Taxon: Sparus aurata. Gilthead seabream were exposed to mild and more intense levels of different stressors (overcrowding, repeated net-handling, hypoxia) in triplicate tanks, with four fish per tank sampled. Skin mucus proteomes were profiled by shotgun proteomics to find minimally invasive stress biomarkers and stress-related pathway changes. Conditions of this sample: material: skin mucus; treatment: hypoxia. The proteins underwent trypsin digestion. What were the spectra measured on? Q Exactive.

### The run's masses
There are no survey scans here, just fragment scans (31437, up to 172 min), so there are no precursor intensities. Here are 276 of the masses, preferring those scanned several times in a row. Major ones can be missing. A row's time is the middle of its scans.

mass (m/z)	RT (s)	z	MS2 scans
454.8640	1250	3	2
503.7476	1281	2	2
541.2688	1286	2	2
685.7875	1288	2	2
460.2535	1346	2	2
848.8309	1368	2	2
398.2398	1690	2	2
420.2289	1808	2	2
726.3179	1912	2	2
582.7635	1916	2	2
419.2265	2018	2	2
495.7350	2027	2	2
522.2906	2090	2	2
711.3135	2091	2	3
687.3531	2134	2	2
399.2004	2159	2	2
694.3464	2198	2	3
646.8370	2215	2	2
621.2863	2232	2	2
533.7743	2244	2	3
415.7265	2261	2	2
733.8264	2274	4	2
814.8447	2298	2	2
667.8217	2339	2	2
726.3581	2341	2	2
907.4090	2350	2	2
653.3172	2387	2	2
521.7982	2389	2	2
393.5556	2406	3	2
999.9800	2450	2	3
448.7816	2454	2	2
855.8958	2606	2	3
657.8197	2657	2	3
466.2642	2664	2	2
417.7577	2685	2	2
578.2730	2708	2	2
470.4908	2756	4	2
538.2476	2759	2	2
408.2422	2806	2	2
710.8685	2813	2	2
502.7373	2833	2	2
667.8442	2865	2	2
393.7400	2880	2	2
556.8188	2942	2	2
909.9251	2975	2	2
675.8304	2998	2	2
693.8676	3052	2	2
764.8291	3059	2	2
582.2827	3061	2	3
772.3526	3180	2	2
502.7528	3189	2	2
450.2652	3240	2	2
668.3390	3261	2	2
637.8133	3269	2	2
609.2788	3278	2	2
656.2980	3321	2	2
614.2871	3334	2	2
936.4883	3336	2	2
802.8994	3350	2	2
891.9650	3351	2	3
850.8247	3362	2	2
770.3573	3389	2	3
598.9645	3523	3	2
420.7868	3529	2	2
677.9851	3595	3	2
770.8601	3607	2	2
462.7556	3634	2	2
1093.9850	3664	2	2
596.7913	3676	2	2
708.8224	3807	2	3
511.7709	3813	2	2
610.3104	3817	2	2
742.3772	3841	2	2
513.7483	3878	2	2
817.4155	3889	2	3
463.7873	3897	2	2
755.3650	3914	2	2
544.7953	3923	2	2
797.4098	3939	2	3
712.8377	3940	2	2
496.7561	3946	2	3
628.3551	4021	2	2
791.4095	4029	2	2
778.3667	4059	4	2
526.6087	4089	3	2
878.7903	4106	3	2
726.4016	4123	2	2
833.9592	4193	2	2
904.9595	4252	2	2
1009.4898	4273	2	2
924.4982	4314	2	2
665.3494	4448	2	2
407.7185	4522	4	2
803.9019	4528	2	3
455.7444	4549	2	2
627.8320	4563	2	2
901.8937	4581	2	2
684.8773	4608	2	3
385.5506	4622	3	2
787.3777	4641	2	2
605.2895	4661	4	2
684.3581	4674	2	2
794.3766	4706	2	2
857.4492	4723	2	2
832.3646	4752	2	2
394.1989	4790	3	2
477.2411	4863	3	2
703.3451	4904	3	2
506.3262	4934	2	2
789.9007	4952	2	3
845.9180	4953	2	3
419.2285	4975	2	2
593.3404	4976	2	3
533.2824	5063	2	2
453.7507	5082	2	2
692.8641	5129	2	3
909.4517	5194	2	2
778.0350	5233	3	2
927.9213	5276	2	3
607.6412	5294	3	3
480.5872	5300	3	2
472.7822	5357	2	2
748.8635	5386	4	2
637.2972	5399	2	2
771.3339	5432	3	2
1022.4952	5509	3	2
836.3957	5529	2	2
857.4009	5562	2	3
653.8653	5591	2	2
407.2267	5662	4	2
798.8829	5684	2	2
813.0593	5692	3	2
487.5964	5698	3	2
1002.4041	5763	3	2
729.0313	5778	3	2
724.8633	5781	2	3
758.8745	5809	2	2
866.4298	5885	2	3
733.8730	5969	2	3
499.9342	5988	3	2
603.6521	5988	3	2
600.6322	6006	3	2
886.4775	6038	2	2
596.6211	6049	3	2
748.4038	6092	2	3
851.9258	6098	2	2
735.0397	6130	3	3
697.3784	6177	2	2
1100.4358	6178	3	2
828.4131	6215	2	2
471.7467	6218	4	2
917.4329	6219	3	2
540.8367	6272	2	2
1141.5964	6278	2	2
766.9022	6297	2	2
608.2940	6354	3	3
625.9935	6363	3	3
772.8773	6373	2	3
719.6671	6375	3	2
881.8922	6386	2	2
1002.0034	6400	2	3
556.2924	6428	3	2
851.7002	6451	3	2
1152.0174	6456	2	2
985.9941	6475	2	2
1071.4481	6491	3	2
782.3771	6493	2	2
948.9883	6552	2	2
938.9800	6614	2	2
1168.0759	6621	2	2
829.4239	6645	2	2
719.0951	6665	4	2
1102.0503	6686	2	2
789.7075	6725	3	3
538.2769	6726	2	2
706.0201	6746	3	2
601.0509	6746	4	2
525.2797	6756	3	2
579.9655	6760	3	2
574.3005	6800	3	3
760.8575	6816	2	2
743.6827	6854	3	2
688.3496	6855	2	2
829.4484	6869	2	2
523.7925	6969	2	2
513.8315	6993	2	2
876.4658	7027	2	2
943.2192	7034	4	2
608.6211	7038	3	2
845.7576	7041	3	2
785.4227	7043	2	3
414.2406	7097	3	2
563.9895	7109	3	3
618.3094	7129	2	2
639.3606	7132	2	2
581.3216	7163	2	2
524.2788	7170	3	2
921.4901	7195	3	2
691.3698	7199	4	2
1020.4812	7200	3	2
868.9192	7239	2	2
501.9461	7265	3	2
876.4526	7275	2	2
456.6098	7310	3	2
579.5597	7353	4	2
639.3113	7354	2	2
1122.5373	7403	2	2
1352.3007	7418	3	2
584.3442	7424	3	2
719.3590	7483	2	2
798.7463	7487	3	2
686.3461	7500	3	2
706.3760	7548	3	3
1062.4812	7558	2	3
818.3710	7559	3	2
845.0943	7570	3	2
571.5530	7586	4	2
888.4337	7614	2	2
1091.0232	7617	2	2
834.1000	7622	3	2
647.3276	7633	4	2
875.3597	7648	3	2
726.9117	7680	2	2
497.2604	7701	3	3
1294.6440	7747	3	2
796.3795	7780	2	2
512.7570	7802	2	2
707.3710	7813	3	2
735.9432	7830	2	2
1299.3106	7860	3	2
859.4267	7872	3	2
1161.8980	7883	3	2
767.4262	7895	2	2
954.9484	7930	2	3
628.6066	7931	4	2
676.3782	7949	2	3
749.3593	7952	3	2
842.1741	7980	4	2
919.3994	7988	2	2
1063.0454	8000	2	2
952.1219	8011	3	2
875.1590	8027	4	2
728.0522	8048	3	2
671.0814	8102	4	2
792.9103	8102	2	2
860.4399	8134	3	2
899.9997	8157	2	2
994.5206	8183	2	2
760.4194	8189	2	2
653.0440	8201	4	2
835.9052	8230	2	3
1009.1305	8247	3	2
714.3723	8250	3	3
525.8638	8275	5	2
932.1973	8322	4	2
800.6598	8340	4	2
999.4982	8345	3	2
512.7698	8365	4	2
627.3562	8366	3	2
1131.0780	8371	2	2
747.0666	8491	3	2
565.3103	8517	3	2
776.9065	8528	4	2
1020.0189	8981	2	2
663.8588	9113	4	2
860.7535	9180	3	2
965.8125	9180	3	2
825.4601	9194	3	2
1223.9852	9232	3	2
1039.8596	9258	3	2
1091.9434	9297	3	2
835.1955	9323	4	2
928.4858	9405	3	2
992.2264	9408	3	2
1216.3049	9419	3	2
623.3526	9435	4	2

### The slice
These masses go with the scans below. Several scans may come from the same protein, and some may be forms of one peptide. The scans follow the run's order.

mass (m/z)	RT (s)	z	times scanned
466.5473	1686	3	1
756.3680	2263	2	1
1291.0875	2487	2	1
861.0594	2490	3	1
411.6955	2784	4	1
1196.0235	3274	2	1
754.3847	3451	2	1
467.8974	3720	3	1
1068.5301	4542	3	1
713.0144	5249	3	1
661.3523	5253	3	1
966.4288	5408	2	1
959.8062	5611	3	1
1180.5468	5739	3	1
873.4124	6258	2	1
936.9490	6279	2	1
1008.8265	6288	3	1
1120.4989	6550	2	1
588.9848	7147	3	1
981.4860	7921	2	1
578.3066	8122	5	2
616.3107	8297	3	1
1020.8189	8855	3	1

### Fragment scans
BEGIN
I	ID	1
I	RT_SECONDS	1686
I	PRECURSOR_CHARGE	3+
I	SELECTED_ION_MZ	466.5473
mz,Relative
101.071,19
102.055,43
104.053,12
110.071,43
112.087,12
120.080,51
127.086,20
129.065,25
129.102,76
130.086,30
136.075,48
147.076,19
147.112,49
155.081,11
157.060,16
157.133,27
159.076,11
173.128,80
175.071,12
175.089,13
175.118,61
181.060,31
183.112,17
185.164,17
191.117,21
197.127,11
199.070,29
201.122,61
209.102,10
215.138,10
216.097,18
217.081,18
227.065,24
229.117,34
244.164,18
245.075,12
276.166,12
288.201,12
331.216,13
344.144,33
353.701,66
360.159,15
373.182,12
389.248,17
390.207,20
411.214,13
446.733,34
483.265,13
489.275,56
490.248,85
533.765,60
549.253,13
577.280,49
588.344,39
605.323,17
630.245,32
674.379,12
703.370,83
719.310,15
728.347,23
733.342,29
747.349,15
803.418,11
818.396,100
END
Ion assignments:
- 175.12: y1 +R
- 331.22: y2 +R
- 353.70: y5^2 +FVE
- 411.21: y6^2 +D
- 446.73: y7^2 +A
- 490.25: y8^2 +S
- 533.77: y9^2 +S
- 577.28: y10^2 +S
- 245.08: b2 +ED
- 803.42: y6-18
- 227.07: b2-18
- 102.06: a1
- 217.08: a2
- 112.09: imm(R-17)
- 120.08: imm(F)
Likeliest peptide: EDSSSADFVERR
Match probability: 99%

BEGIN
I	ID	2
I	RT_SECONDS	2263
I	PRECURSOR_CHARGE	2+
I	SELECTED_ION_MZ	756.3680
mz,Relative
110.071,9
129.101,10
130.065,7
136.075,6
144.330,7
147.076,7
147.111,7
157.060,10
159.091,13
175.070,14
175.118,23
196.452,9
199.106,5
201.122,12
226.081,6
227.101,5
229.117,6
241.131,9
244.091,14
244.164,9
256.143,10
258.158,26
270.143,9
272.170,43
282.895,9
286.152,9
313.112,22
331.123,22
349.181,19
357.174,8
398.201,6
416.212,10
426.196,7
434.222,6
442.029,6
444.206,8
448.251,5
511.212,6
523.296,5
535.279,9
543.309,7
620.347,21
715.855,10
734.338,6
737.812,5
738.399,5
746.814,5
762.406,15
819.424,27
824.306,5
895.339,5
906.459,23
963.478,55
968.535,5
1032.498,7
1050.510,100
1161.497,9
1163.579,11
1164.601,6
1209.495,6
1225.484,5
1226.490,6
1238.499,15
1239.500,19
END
Ion assignments:
- 175.12: y1 +R
- 349.18: y3 +SS
- 448.25: y4 +V
- 535.28: y5 +S
- 762.41: y8 +GGL
- 819.42: y9 +G
- 906.46: y10 +S
- 963.48: y11 +G
- 1050.51: y12 +S
- 175.07: b2 +SS
- 1032.50: y12-18
- 157.06: b2-18
- 244.09: b3-18
- 331.12: b4-18
- 444.21: b5-18
- 147.08: a2
- 201.12: int(SL)
Likeliest peptide: SSSSLSGSGGGLSVSSR
Match probability: 99%

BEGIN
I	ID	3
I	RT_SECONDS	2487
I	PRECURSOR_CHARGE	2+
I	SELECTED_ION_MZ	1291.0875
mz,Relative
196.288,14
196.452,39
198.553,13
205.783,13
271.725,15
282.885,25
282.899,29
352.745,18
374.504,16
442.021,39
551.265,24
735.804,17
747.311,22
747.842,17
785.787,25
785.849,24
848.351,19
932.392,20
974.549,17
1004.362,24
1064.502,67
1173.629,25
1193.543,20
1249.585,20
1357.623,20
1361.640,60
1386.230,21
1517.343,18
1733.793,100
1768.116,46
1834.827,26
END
Ion assignments:
- 551.27: y5
- 1064.50: y10
- 1193.54: y11 +E
- 1361.64: y13 +PA
- 1733.79: y17
- 1834.83: y18 +T
- 747.31: b7
- 848.35: b8 +T
Likeliest peptide: VTTDSNETPTSSPAEPTSEVSTESK
Match probability: 90%

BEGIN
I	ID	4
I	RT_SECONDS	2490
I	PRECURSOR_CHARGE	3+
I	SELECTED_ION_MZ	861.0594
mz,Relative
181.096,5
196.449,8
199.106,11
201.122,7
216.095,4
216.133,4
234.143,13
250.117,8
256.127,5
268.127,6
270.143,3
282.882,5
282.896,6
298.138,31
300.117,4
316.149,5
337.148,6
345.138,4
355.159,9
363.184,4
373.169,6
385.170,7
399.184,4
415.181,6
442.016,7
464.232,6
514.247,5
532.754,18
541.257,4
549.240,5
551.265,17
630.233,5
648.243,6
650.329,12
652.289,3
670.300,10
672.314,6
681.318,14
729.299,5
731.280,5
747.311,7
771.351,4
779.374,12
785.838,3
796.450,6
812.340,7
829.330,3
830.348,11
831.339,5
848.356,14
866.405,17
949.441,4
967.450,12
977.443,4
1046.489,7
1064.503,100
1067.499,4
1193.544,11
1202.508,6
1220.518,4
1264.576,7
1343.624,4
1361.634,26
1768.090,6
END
The same neutral mass as scan 3, in a different charge state and at about the same time. Shared peaks include that scan's b7, b8, y5, y10, y11 and y13.
Ion assignments:
- 234.14: y2 +SK
- 363.18: y3 +E
- 464.23: y4 +T
- 551.27: y5 +S
- 650.33: y6 +V
- 779.37: y7 +E
- 866.41: y8 +S
- 967.45: y9 +T
- 1064.50: y10 +P
- 532.75: y10^2
- 1193.54: y11 +E
- 1264.58: y12 +A
- 1361.63: y13 +P
- 681.32: y13^2
- 201.12: b2 +VT
- 747.31: b7
- 848.36: b8 +T
- 1220.52: b12
- 216.13: y2-18
- 949.44: y9-18
- 1046.49: y10-18
- 1343.62: y13-18
- 672.31: y13-18^2
- 399.18: b4-18
- 729.30: b7-18
- 830.35: b8-18
- 1202.51: b12-18
- 181.10: int(TP-18)
- 199.11: int(TP)
- 256.13: int(SPA)
- 298.14: int(PAE)
- 316.15: int(SEV)
- 345.14: int(NET)
- 373.17: int(PTSS)
- 385.17: int(SPAE)
- 415.18: int(EPTS)
- 514.25: int(PTSEV)
- 541.26: int(PTSSPA)
Likeliest peptide: VTTDSNETPTSSPAEPTSEVSTESK
Match probability: 95%

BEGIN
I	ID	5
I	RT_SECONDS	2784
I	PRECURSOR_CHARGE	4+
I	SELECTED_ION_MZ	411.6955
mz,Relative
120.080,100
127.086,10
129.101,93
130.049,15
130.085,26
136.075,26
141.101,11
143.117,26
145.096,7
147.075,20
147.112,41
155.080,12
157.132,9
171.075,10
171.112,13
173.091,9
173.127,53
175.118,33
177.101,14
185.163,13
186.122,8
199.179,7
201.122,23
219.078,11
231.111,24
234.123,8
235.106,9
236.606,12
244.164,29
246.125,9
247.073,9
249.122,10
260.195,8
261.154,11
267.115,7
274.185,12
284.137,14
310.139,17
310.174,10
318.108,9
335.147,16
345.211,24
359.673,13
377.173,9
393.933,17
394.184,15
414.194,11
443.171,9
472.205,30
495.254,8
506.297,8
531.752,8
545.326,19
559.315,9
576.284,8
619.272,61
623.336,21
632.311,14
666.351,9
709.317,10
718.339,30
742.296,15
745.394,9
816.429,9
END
Ion assignments:
- 175.12: y1 +R
- 335.15: y2 +C[Carbamidomethyl]
- 472.21: y3 +H
- 236.61: y3^2
- 619.27: y4 +F
- 310.14: y4^2
- 718.34: y5 +V
- 359.67: y5^2
- 393.93: y13^4
- 141.10: a2
- 120.08: imm(F)
- 394.18: y13^4+i
Likeliest peptide: APGKDDDNIVFHC[Carbamidomethyl]R
Match probability: 90%
Probably mixed in: VADMALHYANK (3+), giving y1 147.11, b2 171.11, y2 261.15, y4 495.25, y5 632.31, y6 745.39, y7 816.43

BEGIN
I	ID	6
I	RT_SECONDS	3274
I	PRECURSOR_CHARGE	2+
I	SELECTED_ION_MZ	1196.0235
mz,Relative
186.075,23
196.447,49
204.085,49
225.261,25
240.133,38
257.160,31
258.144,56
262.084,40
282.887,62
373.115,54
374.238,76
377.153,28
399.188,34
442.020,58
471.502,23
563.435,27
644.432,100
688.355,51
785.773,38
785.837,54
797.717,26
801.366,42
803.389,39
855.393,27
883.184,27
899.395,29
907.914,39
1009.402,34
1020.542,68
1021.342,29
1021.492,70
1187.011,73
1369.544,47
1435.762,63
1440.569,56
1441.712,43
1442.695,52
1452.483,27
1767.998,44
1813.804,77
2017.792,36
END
Ion assignments:
- 374.24: y3 +VQK
- 688.36: y6 +NAE
- 803.39: y7 +D
- 1021.49: y9 +AF
- 1441.71: y13
- 801.37: y14^2 +C[Carbamidomethyl]
- 1813.80: y16 +PD
- 1369.54: b12
- 1440.57: b13 +A
- 257.16: y2-18
- 258.14: y2-17
- 399.19: b4-18
- 1187.01: precursor-17^2
- 373.12: int(C[Carbamidomethyl]PD)
Likeliest peptide: VSETC[Carbamidomethyl]PDC[Carbamidomethyl]PSHVAFDNAEVQK via the M+1 peak
Match probability: 90%

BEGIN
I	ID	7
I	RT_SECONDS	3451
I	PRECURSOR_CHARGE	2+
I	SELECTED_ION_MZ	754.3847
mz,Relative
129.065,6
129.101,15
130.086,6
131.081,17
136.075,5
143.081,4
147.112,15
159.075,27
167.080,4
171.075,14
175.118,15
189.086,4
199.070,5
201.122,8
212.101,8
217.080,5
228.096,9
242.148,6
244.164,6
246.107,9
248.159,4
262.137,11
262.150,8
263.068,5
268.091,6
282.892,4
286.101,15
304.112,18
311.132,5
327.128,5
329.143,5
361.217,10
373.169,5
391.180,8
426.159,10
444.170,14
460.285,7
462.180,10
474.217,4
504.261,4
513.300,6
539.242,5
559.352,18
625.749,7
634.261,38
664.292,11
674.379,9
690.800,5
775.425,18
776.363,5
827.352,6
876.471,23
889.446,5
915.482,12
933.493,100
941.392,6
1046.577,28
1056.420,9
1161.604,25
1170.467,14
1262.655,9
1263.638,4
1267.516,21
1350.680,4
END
Ion assignments:
- 175.12: y1 +R
- 262.15: y2 +S
- 361.22: y3 +V
- 460.29: y4 +V
- 559.35: y5 +V
- 674.38: y6 +D
- 775.43: y7 +T
- 876.47: y8 +T
- 933.49: y9 +G
- 1046.58: y10 +L
- 1161.60: y11 +D
- 1262.66: y12 +T
- 159.08: b2 +SA
- 246.11: b3 +S
- 462.18: b5 +TD
- 915.48: y9-18
- 228.10: b3-18
- 329.14: b4-18
- 444.17: b5-18
- 131.08: a2
- 171.08: int(ST-18)
- 189.09: int(ST)
- 199.07: int(TD-18)
- 217.08: int(TD)
- 286.10: int(STD-18)
- 304.11: int(STD)
Likeliest peptide: SASTDLGTTDVVVSR
Match probability: 99%
Probably mixed in: GALPNDNYC[Carbamidomethyl]IEDK (2+), giving b2 129.07, y1 147.11, b3 242.15, y2 262.14, y3 391.18, y4 504.26, y5 664.29, y6 827.35, y7 941.39, y8 1056.42, y9 1170.47, y10 1267.52

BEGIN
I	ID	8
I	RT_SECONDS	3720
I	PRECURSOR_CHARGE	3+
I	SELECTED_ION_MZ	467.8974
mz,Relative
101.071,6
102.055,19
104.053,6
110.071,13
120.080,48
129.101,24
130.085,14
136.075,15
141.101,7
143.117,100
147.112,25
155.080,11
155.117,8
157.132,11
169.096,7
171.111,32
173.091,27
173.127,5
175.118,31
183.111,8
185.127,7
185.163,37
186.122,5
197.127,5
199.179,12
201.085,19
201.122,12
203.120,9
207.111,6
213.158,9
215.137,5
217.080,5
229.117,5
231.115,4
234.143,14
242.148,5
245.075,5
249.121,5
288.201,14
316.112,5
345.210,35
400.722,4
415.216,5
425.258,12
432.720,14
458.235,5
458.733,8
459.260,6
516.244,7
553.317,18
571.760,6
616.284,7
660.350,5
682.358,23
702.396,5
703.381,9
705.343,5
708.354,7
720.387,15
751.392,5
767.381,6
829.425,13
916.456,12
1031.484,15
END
Ion assignments:
- 175.12: y1 +R
- 288.20: y2 +I
- 425.26: y3 +H
- 553.32: y4 +Q
- 682.36: y5 +E
- 829.43: y6 +F
- 415.22: y6^2
- 916.46: y7 +S
- 458.73: y7^2
- 1031.48: y8 +D
- 516.24: y8^2
- 616.28: y10^2 +AE
- 171.11: b2 +GL
- 242.15: b3 +A
- 571.76: y9-18^2
- 143.12: a2
- 157.13: int(LA-28)
- 173.09: int(AE-28)
- 185.13: int(LA)
- 201.09: int(AE)
- 217.08: int(ED-28)
- 245.08: int(ED)
- 316.11: int(AED)
- 101.07: imm(Q)
- 102.06: imm(E)
- 110.07: imm(H)
- 120.08: imm(F)
Likeliest peptide: GLAEDSFEQHIR
Match probability: 99%

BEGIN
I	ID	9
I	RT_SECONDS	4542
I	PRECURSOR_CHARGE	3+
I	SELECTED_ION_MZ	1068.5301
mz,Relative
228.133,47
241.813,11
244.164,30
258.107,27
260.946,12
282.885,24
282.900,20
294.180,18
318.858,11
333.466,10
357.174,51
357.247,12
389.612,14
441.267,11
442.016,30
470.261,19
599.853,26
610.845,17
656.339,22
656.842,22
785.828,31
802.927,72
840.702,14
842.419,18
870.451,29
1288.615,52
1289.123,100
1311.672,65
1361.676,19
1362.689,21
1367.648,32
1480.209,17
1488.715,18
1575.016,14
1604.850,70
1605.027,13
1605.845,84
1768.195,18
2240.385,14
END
Ion assignments:
- 244.16: y2 +PK
- 357.25: y3 +L
- 870.45: y8
- 1311.67: y12
- 656.34: y12^2
- 1604.85: y15 +PPV
- 802.93: y15^2
- 1288.62: y24^2
- 1367.65: y26^2 +SA
- 1488.72: y28^2 +EL
- 228.13: b2 +VQ
- 357.17: b3 +E
- 470.26: b4 +L
- 1480.21: y28-17^2
- 258.11: int(QE)
- 294.18: int(PPV)
- 656.84: y12^2+i
- 1289.12: y24^2+i
- 1605.85: y15+i
Likeliest peptide: VQELSAPDEEQANSTPPVPESKPSEAELPK
Match probability: 90%

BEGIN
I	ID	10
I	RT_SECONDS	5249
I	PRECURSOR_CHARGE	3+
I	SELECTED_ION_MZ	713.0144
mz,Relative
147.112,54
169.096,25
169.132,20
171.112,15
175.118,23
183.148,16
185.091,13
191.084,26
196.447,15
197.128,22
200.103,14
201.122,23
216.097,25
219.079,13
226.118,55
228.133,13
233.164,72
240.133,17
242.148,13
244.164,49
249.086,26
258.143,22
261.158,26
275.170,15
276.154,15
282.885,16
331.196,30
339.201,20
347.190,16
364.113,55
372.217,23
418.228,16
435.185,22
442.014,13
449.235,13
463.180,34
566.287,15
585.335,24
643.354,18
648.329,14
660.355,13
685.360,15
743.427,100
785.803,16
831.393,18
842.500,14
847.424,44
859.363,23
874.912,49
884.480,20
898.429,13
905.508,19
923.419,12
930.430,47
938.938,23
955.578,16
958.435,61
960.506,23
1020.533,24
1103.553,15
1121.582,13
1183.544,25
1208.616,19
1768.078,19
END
Ion assignments:
- 147.11: y1 +K
- 276.15: y2 +E
- 347.19: y3 +A
- 418.23: y4 +A
- 660.36: y6 +EL
- 1103.55: y10
- 831.39: y15^2
- 874.91: y16^2 +S
- 938.94: y17^2 +Q
- 261.16: b2 +FL
- 258.14: y2-18
- 930.43: y17-17^2
- 233.16: a2
Likeliest peptide: FLQSGEEDKDSLQELAAEK
Match probability: 99%
Probably mixed in: KVEEDEEVPQLVPITTPSK (3+), giving y3 331.20, y7 743.43, y8 842.50, b7 859.36, y9 955.58, b8 958.44, b10 1183.54

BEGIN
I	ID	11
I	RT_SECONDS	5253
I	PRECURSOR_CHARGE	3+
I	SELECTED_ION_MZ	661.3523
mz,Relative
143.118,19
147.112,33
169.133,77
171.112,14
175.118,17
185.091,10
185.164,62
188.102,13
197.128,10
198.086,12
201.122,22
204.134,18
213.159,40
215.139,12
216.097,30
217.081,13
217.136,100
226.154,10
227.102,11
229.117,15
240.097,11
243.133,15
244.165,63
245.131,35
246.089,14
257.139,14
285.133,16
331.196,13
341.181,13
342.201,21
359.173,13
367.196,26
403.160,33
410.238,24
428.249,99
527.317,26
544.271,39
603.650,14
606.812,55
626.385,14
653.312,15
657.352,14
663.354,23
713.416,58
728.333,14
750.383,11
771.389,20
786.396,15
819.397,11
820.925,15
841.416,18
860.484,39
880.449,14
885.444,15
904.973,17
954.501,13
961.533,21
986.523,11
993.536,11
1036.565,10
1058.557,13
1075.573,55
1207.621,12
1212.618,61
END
Ion assignments:
- 147.11: y1 +K
- 986.52: y9
- 1212.62: y11 +PE
- 606.81: y11^2
- 663.35: y12^2 +L
- 771.39: y14^2 +TD
- 820.93: y15^2 +V
- 885.44: y16^2 +E
- 213.16: b2 +VL
- 342.20: b3 +E
- 185.16: a2
Likeliest peptide: VLEVTDLPEGISRPEAEK
Match probability: 90%

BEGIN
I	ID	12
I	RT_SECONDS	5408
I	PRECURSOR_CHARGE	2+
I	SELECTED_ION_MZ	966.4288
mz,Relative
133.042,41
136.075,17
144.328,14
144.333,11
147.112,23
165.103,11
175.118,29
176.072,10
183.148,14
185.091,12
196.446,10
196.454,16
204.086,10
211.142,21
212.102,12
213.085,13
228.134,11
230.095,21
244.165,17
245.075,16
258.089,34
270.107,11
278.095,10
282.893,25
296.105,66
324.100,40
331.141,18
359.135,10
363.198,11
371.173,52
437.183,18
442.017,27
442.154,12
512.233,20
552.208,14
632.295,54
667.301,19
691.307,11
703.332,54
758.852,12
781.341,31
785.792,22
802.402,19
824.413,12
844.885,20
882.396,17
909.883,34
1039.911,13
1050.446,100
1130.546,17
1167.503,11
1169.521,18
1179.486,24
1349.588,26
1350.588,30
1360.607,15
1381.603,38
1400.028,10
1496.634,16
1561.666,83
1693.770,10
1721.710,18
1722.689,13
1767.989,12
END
Ion assignments:
- 175.12: y1 +R
- 667.30: y5
- 1050.45: y9
- 1179.49: y10 +E
- 1349.59: y12 +GL
- 1561.67: y14 +PD
- 781.34: y14^2
- 1721.71: y15 +C[Carbamidomethyl]
- 909.88: y16^2 +P
- 211.14: b2 +LP
- 371.17: b3 +C[Carbamidomethyl]
- 882.40: b8
- 183.15: a2
- 270.11: int(PDG)
- 512.23: int(PDGLE)
- 133.04: imm(C(cam))
- 1350.59: y12+i
Likeliest peptide: LPC[Carbamidomethyl]PDGLEPNGDEFSER
Match probability: 99%

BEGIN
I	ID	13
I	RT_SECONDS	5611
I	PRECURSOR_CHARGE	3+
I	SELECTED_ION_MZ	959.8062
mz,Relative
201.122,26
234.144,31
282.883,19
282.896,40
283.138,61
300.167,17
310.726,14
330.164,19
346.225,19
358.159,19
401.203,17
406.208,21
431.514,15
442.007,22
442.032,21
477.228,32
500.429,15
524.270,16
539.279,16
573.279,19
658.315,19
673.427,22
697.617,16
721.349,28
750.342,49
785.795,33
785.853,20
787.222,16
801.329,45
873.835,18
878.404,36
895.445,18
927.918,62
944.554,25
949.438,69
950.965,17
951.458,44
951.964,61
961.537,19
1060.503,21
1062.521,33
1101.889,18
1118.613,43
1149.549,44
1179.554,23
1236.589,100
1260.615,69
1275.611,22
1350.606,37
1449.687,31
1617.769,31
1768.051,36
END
Ion assignments:
- 234.14: y2 +SK
- 477.23: y4 +NE
- 750.34: y6 +C[Carbamidomethyl]I
- 878.40: y7 +Q
- 949.44: y8 +A
- 1062.52: y9 +L
- 1149.55: y10 +S
- 1236.59: y11 +S
- 1449.69: y13 +NV
- 1617.77: y15 +PA
- 895.45: y17^2 +AT
- 201.12: b2 +IS
- 1260.62: b13
- 573.28: y5-17
- 283.14: int(PAN)
Likeliest peptide: ISPSHPPSPTSATPANVSSLAQC[Carbamidomethyl]INESK
Match probability: 90%

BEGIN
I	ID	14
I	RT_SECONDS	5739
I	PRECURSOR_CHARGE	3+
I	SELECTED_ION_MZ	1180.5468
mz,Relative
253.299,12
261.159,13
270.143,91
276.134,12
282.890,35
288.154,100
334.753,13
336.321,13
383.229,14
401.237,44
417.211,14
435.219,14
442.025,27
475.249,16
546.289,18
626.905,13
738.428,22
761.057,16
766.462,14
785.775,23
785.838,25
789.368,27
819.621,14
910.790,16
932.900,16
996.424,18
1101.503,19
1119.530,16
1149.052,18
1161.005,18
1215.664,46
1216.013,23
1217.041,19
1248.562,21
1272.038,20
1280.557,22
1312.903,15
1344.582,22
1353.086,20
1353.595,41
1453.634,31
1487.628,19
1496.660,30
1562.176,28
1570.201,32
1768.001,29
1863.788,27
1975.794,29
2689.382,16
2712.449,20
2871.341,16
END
Ion assignments:
- 475.25: y4
- 546.29: y5 +A
- 789.37: y7 +NE
- 1119.53: y10 +SDK
- 1248.56: y11 +E
- 1863.79: y16
- 996.42: y17^2 +Q
- 1353.09: y23^2
- 1496.66: y26^2 +SSL
- 1570.20: y27^2 +F
- 288.15: b3 +SSL
- 401.24: b4 +I
- 1101.50: y10-18
- 1216.01: y21-17^2
- 1344.58: y23-17^2
- 270.14: b3-18
- 383.23: b4-18
- 261.16: int(IF)
- 435.22: int(IFSS)
- 1353.60: y23^2+i
Likeliest peptide: SSLIFSSLEQQNTIQDQQDEESDKNEAEQAK
Match probability: 90%

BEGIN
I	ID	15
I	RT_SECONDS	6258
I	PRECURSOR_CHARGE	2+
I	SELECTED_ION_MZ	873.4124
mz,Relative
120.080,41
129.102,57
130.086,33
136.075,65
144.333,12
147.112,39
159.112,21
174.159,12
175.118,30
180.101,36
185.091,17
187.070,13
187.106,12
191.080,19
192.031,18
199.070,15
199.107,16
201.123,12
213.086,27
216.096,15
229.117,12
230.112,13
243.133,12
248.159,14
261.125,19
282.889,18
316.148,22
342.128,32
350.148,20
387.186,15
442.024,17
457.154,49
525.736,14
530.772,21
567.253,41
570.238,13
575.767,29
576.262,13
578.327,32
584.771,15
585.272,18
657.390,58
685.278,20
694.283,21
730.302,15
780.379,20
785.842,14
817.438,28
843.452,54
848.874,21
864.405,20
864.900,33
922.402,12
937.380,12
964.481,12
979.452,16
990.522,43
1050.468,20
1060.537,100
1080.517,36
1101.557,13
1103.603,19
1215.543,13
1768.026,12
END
Ion assignments:
- 147.11: y1 +K
- 657.39: y7
- 843.45: y9 +GE
- 990.52: y10 +F
- 1103.60: y11 +L
- 780.38: y15^2
- 187.07: b2 +GE
- 129.10: y1-18
- 130.09: y1-17
- 201.12: y2-17
- 864.41: precursor-18^2
- 864.90: precursor-17^2
- 230.11: int(GAT)
- 342.13: int(EPD)
- 457.15: int(PDED)
- 570.24: int(PDEDL)
- 120.08: imm(F)
Likeliest peptide: GEPDEDLFGEPLGATAK
Match probability: 90%

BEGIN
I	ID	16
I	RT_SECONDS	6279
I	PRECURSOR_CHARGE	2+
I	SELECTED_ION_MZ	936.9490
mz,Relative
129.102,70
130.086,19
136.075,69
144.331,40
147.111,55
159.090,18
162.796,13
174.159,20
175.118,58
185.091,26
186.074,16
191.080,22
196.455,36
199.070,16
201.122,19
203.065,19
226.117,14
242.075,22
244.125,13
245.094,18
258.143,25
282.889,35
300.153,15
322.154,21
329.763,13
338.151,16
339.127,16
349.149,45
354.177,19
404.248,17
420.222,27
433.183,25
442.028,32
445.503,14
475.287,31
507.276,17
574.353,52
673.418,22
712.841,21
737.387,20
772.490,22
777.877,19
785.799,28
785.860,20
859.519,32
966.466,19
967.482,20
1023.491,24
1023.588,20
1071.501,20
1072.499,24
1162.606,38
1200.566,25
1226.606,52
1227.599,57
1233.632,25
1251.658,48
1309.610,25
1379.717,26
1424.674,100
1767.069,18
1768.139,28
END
Ion assignments:
- 147.11: y1 +K
- 404.25: y4 +SGL
- 475.29: y5 +A
- 574.35: y6 +V
- 673.42: y7 +V
- 772.49: y8 +V
- 859.52: y9 +S
- 1251.66: y12 +DNY
- 1379.72: y13 +Q
- 203.07: b2 +SD
- 129.10: y1-18
- 130.09: y1-17
- 1233.63: y12-18
- 258.14: int(VAS)
- 136.08: imm(Y)
Likeliest peptide: SDSGFQDNYSVVVASGLK
Match probability: 99%

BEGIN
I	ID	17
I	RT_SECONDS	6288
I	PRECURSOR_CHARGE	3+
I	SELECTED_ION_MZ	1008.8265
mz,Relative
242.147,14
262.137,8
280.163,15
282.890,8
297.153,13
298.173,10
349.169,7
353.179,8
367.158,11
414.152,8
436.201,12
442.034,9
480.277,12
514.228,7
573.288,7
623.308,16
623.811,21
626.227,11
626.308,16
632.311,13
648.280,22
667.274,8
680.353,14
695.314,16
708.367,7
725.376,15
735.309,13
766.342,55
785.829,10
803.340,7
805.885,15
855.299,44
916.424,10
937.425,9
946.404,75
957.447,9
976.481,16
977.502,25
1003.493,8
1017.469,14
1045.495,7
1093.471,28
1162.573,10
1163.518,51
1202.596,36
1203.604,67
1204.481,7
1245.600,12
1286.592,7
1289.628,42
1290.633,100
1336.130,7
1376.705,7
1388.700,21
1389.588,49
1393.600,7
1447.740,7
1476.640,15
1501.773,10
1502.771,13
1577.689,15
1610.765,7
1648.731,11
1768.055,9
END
Ion assignments:
- 262.14: y2 +DK
- 349.17: y3 +S
- 436.20: y4 +S
- 648.28: y6 +PD
- 735.31: y7 +S
- 946.40: y9 +PN
- 1093.47: y10 +F
- 695.31: y13^2 +PAQ
- 1476.64: y14 +S
- 1577.69: y15 +T
- 1648.73: y16 +A
- 667.27: b6
- 766.34: b7 +V
- 976.48: b9 +PL
- 1162.57: b11 +SV
- 632.31: b12^2 +T
- 1376.71: b13 +L
- 1447.74: b14 +A
- 1045.50: b10-18
- 1245.60: b12-18
- 623.31: b12-18^2
- 280.16: int(PLS-18)
- 297.15: int(PAQ)
- 298.17: int(PLS)
- 623.81: b12-18^2+i
Likeliest peptide: GEHTQNVPLSVTLATSPAQFPNSPDSSDK
Match probability: 99%
Probably mixed in: GPTEQLVSPEPEVYAIER (2+), giving b6 626.31, b7 725.38, y10 1202.60, y11 1289.63, y12 1388.70, y13 1501.77

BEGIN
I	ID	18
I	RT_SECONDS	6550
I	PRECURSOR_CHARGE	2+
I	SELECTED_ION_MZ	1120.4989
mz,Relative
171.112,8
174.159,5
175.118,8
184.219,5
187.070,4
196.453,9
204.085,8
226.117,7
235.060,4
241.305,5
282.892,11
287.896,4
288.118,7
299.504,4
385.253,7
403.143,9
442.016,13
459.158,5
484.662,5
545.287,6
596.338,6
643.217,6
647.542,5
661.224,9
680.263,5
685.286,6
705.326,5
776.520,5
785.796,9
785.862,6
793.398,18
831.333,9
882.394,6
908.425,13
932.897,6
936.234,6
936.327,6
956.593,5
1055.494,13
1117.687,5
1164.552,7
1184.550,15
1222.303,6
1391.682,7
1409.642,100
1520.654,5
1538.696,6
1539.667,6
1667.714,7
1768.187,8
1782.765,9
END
Ion assignments:
- 175.12: y1 +R
- 385.25: y3 +PI
- 545.29: y4 +C[Carbamidomethyl]
- 793.40: y6 +FT
- 908.43: y7 +D
- 1055.49: y8 +F
- 1184.55: y9 +E
- 1409.64: y11 +PQ
- 705.33: y11^2
- 1538.70: y12 +E
- 1667.71: y13 +E
- 1782.77: y14 +D
- 171.11: b2 +VA
- 831.33: b8
- 187.07: int(GE)
- 226.12: int(PQ)
- 288.12: int(TGE)
- 403.14: int(TGED)
Likeliest peptide: VATGEDEEPQEFDFTC[Carbamidomethyl]PIR
Match probability: 99%

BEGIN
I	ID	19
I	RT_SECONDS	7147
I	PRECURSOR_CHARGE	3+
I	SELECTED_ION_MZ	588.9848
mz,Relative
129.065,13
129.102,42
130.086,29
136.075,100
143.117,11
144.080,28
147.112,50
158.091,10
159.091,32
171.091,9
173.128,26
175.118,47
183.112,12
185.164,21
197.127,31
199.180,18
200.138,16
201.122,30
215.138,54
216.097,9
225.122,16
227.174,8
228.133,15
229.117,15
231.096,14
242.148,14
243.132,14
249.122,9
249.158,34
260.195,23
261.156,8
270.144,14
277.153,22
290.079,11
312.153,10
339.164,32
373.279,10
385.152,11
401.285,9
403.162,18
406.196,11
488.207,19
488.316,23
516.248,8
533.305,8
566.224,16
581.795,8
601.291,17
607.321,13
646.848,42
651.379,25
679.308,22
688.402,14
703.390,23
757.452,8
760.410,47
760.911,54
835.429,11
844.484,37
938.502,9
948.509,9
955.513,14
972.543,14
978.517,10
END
Ion assignments:
- 147.11: y1 +K
- 260.20: y2 +I
- 373.28: y3 +L
- 757.45: y6 +QQQ
- 844.48: y7 +S
- 972.54: y8 +Q
- 277.15: b2 +YL
- 406.20: b3 +E
- 566.22: b4 +C[Carbamidomethyl]
- 679.31: b5 +L
- 129.10: y1-18
- 130.09: y1-17
- 955.51: y8-17
- 249.16: a2
- 385.15: int(LEC[Carbamidomethyl]-18)
- 403.16: int(LEC[Carbamidomethyl])
- 516.25: int(LEC[Carbamidomethyl]L)
- 136.08: imm(Y)
Likeliest peptide: YLEC[Carbamidomethyl]LLQSQQQLIK via the M+1 peak
Match probability: 99%

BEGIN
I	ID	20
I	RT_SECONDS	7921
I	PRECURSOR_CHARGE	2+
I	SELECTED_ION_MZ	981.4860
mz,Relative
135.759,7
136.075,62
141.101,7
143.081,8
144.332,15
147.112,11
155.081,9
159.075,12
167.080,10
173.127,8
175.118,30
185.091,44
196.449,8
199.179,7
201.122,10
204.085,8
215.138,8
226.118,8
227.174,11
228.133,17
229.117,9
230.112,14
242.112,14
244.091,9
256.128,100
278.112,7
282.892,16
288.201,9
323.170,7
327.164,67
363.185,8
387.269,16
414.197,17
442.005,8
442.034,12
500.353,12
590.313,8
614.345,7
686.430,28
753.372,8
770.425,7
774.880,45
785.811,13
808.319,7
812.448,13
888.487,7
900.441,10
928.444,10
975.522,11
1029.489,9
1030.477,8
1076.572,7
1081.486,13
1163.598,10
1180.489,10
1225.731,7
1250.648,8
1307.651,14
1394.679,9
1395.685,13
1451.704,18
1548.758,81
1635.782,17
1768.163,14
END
Ion assignments:
- 175.12: y1 +R
- 288.20: y2 +L
- 387.27: y3 +V
- 500.35: y4 +I
- 686.43: y5 +W
- 888.49: y7 +SD
- 975.52: y8 +S
- 1076.57: y9 +T
- 1163.60: y10 +S
- 1307.65: y12 +GS
- 1394.68: y13 +S
- 1451.70: y14 +G
- 1548.76: y15 +P
- 774.88: y15^2
- 1635.78: y16 +S
- 185.09: b2 +[Acetyl]-AA
- 256.13: b3 +A
- 327.16: b4 +A
- 414.20: b5 +S
- 167.08: b2-18
- 228.13: a3
- 143.08: int(AA)
- 155.08: int(PG)
- 159.08: int(AS)
- 230.11: int(AAS)
- 242.11: int(SPG)
- 1395.69: y13+i
Likeliest peptide: [Acetyl]-AAAASPGSGSSTSSDWIVLR
Match probability: 99%

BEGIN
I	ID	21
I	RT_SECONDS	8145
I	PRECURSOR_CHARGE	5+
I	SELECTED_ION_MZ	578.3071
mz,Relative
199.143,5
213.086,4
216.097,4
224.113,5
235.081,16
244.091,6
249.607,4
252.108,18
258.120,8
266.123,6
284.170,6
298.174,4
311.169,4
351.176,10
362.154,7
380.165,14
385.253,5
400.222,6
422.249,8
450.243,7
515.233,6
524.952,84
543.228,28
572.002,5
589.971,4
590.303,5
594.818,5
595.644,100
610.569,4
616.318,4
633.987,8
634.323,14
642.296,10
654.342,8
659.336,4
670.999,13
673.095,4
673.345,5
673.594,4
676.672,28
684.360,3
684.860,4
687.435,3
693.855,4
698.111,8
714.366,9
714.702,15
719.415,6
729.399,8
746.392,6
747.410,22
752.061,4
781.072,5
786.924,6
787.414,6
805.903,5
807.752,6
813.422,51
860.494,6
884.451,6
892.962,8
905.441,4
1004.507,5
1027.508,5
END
Ion assignments:
- 385.25: y3 +LPR
- 400.22: y6^2 +REE
- 594.82: y9^2 +FLE
- 659.34: y10^2 +E
- 786.92: y12^2 +VR
- 524.95: y12^3
- 892.96: y14^2 +PD
- 595.64: y14^3
- 633.99: y15^3 +D
- 676.67: y16^3 +Q
- 714.37: y17^3 +I
- 752.06: y18^3 +L
- 781.07: y19^3 +S
- 813.42: y20^3 +P
- 199.14: b2 +VV
- 450.24: b4 +NH
- 634.32: b6 +PS
- 747.41: b7 +L
- 860.49: b8 +I
- 616.32: b16^3
- 884.45: y14-17^2
- 729.40: b7-18
- 422.25: a4
- 719.42: a7
- 213.09: int(DP)
- 216.10: int(QD-28)
- 224.11: int(NH-28)
- 244.09: int(QD)
- 252.11: int(NH)
- 298.17: int(PSL)
- 351.18: int(VNH)
- 654.34: int(PSLIQD)
- 714.70: y17^3+i
Likeliest peptide: VVNHPSLIQDPDVREFLEREELPR
Match probability: 99%

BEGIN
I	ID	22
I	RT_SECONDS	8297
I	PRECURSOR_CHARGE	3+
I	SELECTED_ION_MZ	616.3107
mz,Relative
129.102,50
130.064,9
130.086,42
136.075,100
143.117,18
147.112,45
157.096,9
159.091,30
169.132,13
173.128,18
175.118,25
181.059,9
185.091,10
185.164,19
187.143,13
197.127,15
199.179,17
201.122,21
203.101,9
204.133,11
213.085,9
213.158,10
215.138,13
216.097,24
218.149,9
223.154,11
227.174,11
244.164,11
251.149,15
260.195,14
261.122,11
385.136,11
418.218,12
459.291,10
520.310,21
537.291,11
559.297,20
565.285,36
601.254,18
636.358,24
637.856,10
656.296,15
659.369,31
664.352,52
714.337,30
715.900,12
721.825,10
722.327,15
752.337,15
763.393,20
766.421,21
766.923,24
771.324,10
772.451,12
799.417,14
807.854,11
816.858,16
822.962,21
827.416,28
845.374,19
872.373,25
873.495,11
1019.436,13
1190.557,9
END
Ion assignments:
- 147.11: y1 +K
- 218.15: y2 +A
- 459.29: y4 +LQ
- 659.37: y6 +AE
- 772.45: y7 +L
- 873.50: y8 +T
- 601.25: b5
- 714.34: b6 +L
- 845.37: b7 +M
- 129.10: y1-18
- 130.09: y1-17
- 201.12: y2-17
Likeliest peptide: GREEELMETLAELQAK
Match probability: 99%

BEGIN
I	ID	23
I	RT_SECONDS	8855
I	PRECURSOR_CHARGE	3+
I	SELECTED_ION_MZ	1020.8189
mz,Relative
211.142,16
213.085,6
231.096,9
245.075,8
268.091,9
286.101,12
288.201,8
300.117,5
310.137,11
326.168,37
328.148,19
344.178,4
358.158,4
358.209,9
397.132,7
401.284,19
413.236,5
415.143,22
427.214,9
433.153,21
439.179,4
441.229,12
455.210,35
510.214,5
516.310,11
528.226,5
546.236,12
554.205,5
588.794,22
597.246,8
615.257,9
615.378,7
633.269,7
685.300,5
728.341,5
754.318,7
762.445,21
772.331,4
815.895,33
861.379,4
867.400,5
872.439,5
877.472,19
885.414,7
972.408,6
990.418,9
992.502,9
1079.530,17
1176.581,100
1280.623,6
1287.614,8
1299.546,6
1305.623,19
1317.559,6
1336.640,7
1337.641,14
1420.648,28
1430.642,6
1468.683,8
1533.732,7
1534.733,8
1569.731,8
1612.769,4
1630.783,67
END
Ion assignments:
- 288.20: y2 +IR
- 401.28: y3 +I
- 516.31: y4 +D
- 615.38: y5 +V
- 762.45: y6 +F
- 877.47: y7 +D
- 992.50: y8 +D
- 1079.53: y9 +S
- 1176.58: y10 +P
- 588.79: y10^2
- 1305.62: y11 +E
- 1420.65: y12 +D
- 1533.73: y13 +L
- 1630.78: y14 +P
- 815.90: y14^2
- 872.44: y15^2 +I
- 433.15: b4
- 546.24: b5 +I
- 633.27: b6 +S
- 861.38: b8 +LD
- 990.42: b9 +E
- 1317.56: b12 +PTE
- 1430.64: b13 +I
- 1287.61: y11-18
- 1612.77: y14-18
- 286.10: b3-18
- 415.14: b4-18
- 528.23: b5-18
- 615.26: b6-18
- 728.34: b7-18
- 972.41: b9-18
- 1299.55: b12-18
- 211.14: int(IP)
- 213.09: int(TE-18)
- 231.10: int(TE)
- 245.08: int(DE)
- 300.12: int(PSD)
- 310.14: int(EPT-18)
- 326.17: int(PLD)
- 328.15: int(EPT)
- 344.18: int(TEI)
- 358.16: int(LDE)
- 441.23: int(PTEI)
- 455.21: int(LDEP)
- 1534.73: y13+i
Likeliest peptide: DSTEISLDEPTEIPLDEPSDDFVDIIR
Match probability: 99%

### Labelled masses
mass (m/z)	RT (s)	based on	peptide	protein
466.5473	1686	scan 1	EDSSSADFVERR	SNX1
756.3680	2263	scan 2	SSSSLSGSGGGLSVSSR	DOCK2
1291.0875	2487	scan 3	VTTDSNETPTSSPAEPTSEVSTESK	fam83ha
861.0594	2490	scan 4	VTTDSNETPTSSPAEPTSEVSTESK	fam83ha
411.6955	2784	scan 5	APGKDDDNIVFHC[Carbamidomethyl]R	si:ch211-161h7.8
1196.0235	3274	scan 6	VSETC[Carbamidomethyl]PDC[Carbamidomethyl]PSHVAFDNAEVQK via the M+1 peak	Fetuin B (A0A671VS13)
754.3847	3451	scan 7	SASTDLGTTDVVVSR	R3HDM2
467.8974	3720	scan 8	GLAEDSFEQHIR	NUP88
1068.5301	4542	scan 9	VQELSAPDEEQANSTPPVPESKPSEAELPK	fam83ha
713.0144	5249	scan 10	FLQSGEEDKDSLQELAAEK	NUP88
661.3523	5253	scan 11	VLEVTDLPEGISRPEAEK	R3HDM2
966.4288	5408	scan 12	LPC[Carbamidomethyl]PDGLEPNGDEFSER	BIRC6
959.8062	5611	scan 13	ISPSHPPSPTSATPANVSSLAQC[Carbamidomethyl]INESK	fam83ha
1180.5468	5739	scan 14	SSLIFSSLEQQNTIQDQQDEESDKNEAEQAK	fam83ha
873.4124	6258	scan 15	GEPDEDLFGEPLGATAK	SNX1
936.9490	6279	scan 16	SDSGFQDNYSVVVASGLK	BIRC6
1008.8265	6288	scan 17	GEHTQNVPLSVTLATSPAQFPNSPDSSDK	BIRC6
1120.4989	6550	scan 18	VATGEDEEPQEFDFTC[Carbamidomethyl]PIR	NUP88
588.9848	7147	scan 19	YLEC[Carbamidomethyl]LLQSQQQLIK via the M+1 peak	SNX1
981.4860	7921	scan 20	[Acetyl]-AAAASPGSGSSTSSDWIVLR	BIRC6
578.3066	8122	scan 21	VVNHPSLIQDPDVREFLEREELPR	SNX1
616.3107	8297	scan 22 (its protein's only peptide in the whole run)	GREEELMETLAELQAK	rai14 (rests on one peptide)
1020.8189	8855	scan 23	DSTEISLDEPTEIPLDEPSDDFVDIIR	SNX1

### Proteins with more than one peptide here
- Scans 1, 15, 19, 21 and 23: 5 peptides of Sorting nexin-1 (SNX1, A0A671VPE9). These scans cover residues 128-154, 284-300, 516-527, 538-561 and 785-798 of its 811 residues.
- Scans 3, 4, 9, 13 and 14: 4 peptides of Protein FAM83H-like (fam83ha, A0A671XJY7). These scans cover residues 718-748, 813-842, 967-994 and 1338-1362 of its 1568 residues.
- Scans 7 and 11: 2 peptides of R3H domain containing 2 (R3HDM2, A0A671Y1B7). These scans cover residues 933-965 of its 1068 residues.
- Scans 8, 10 and 18: 3 peptides of Nucleoporin 88 (NUP88, A0A671XLS3). These scans cover residues 354-372, 405-423 and 500-511 of its 718 residues.
- Scans 12, 16, 17 and 20: 4 peptides of Dual E2 ubiquitin-conjugating enzyme/E3 ubiquitin-protein ligase BIRC6 (BIRC6, A0A671VE82). These scans cover residues 2-21, 322-350, 3998-4015 and 4921-4937 of its 4967 residues.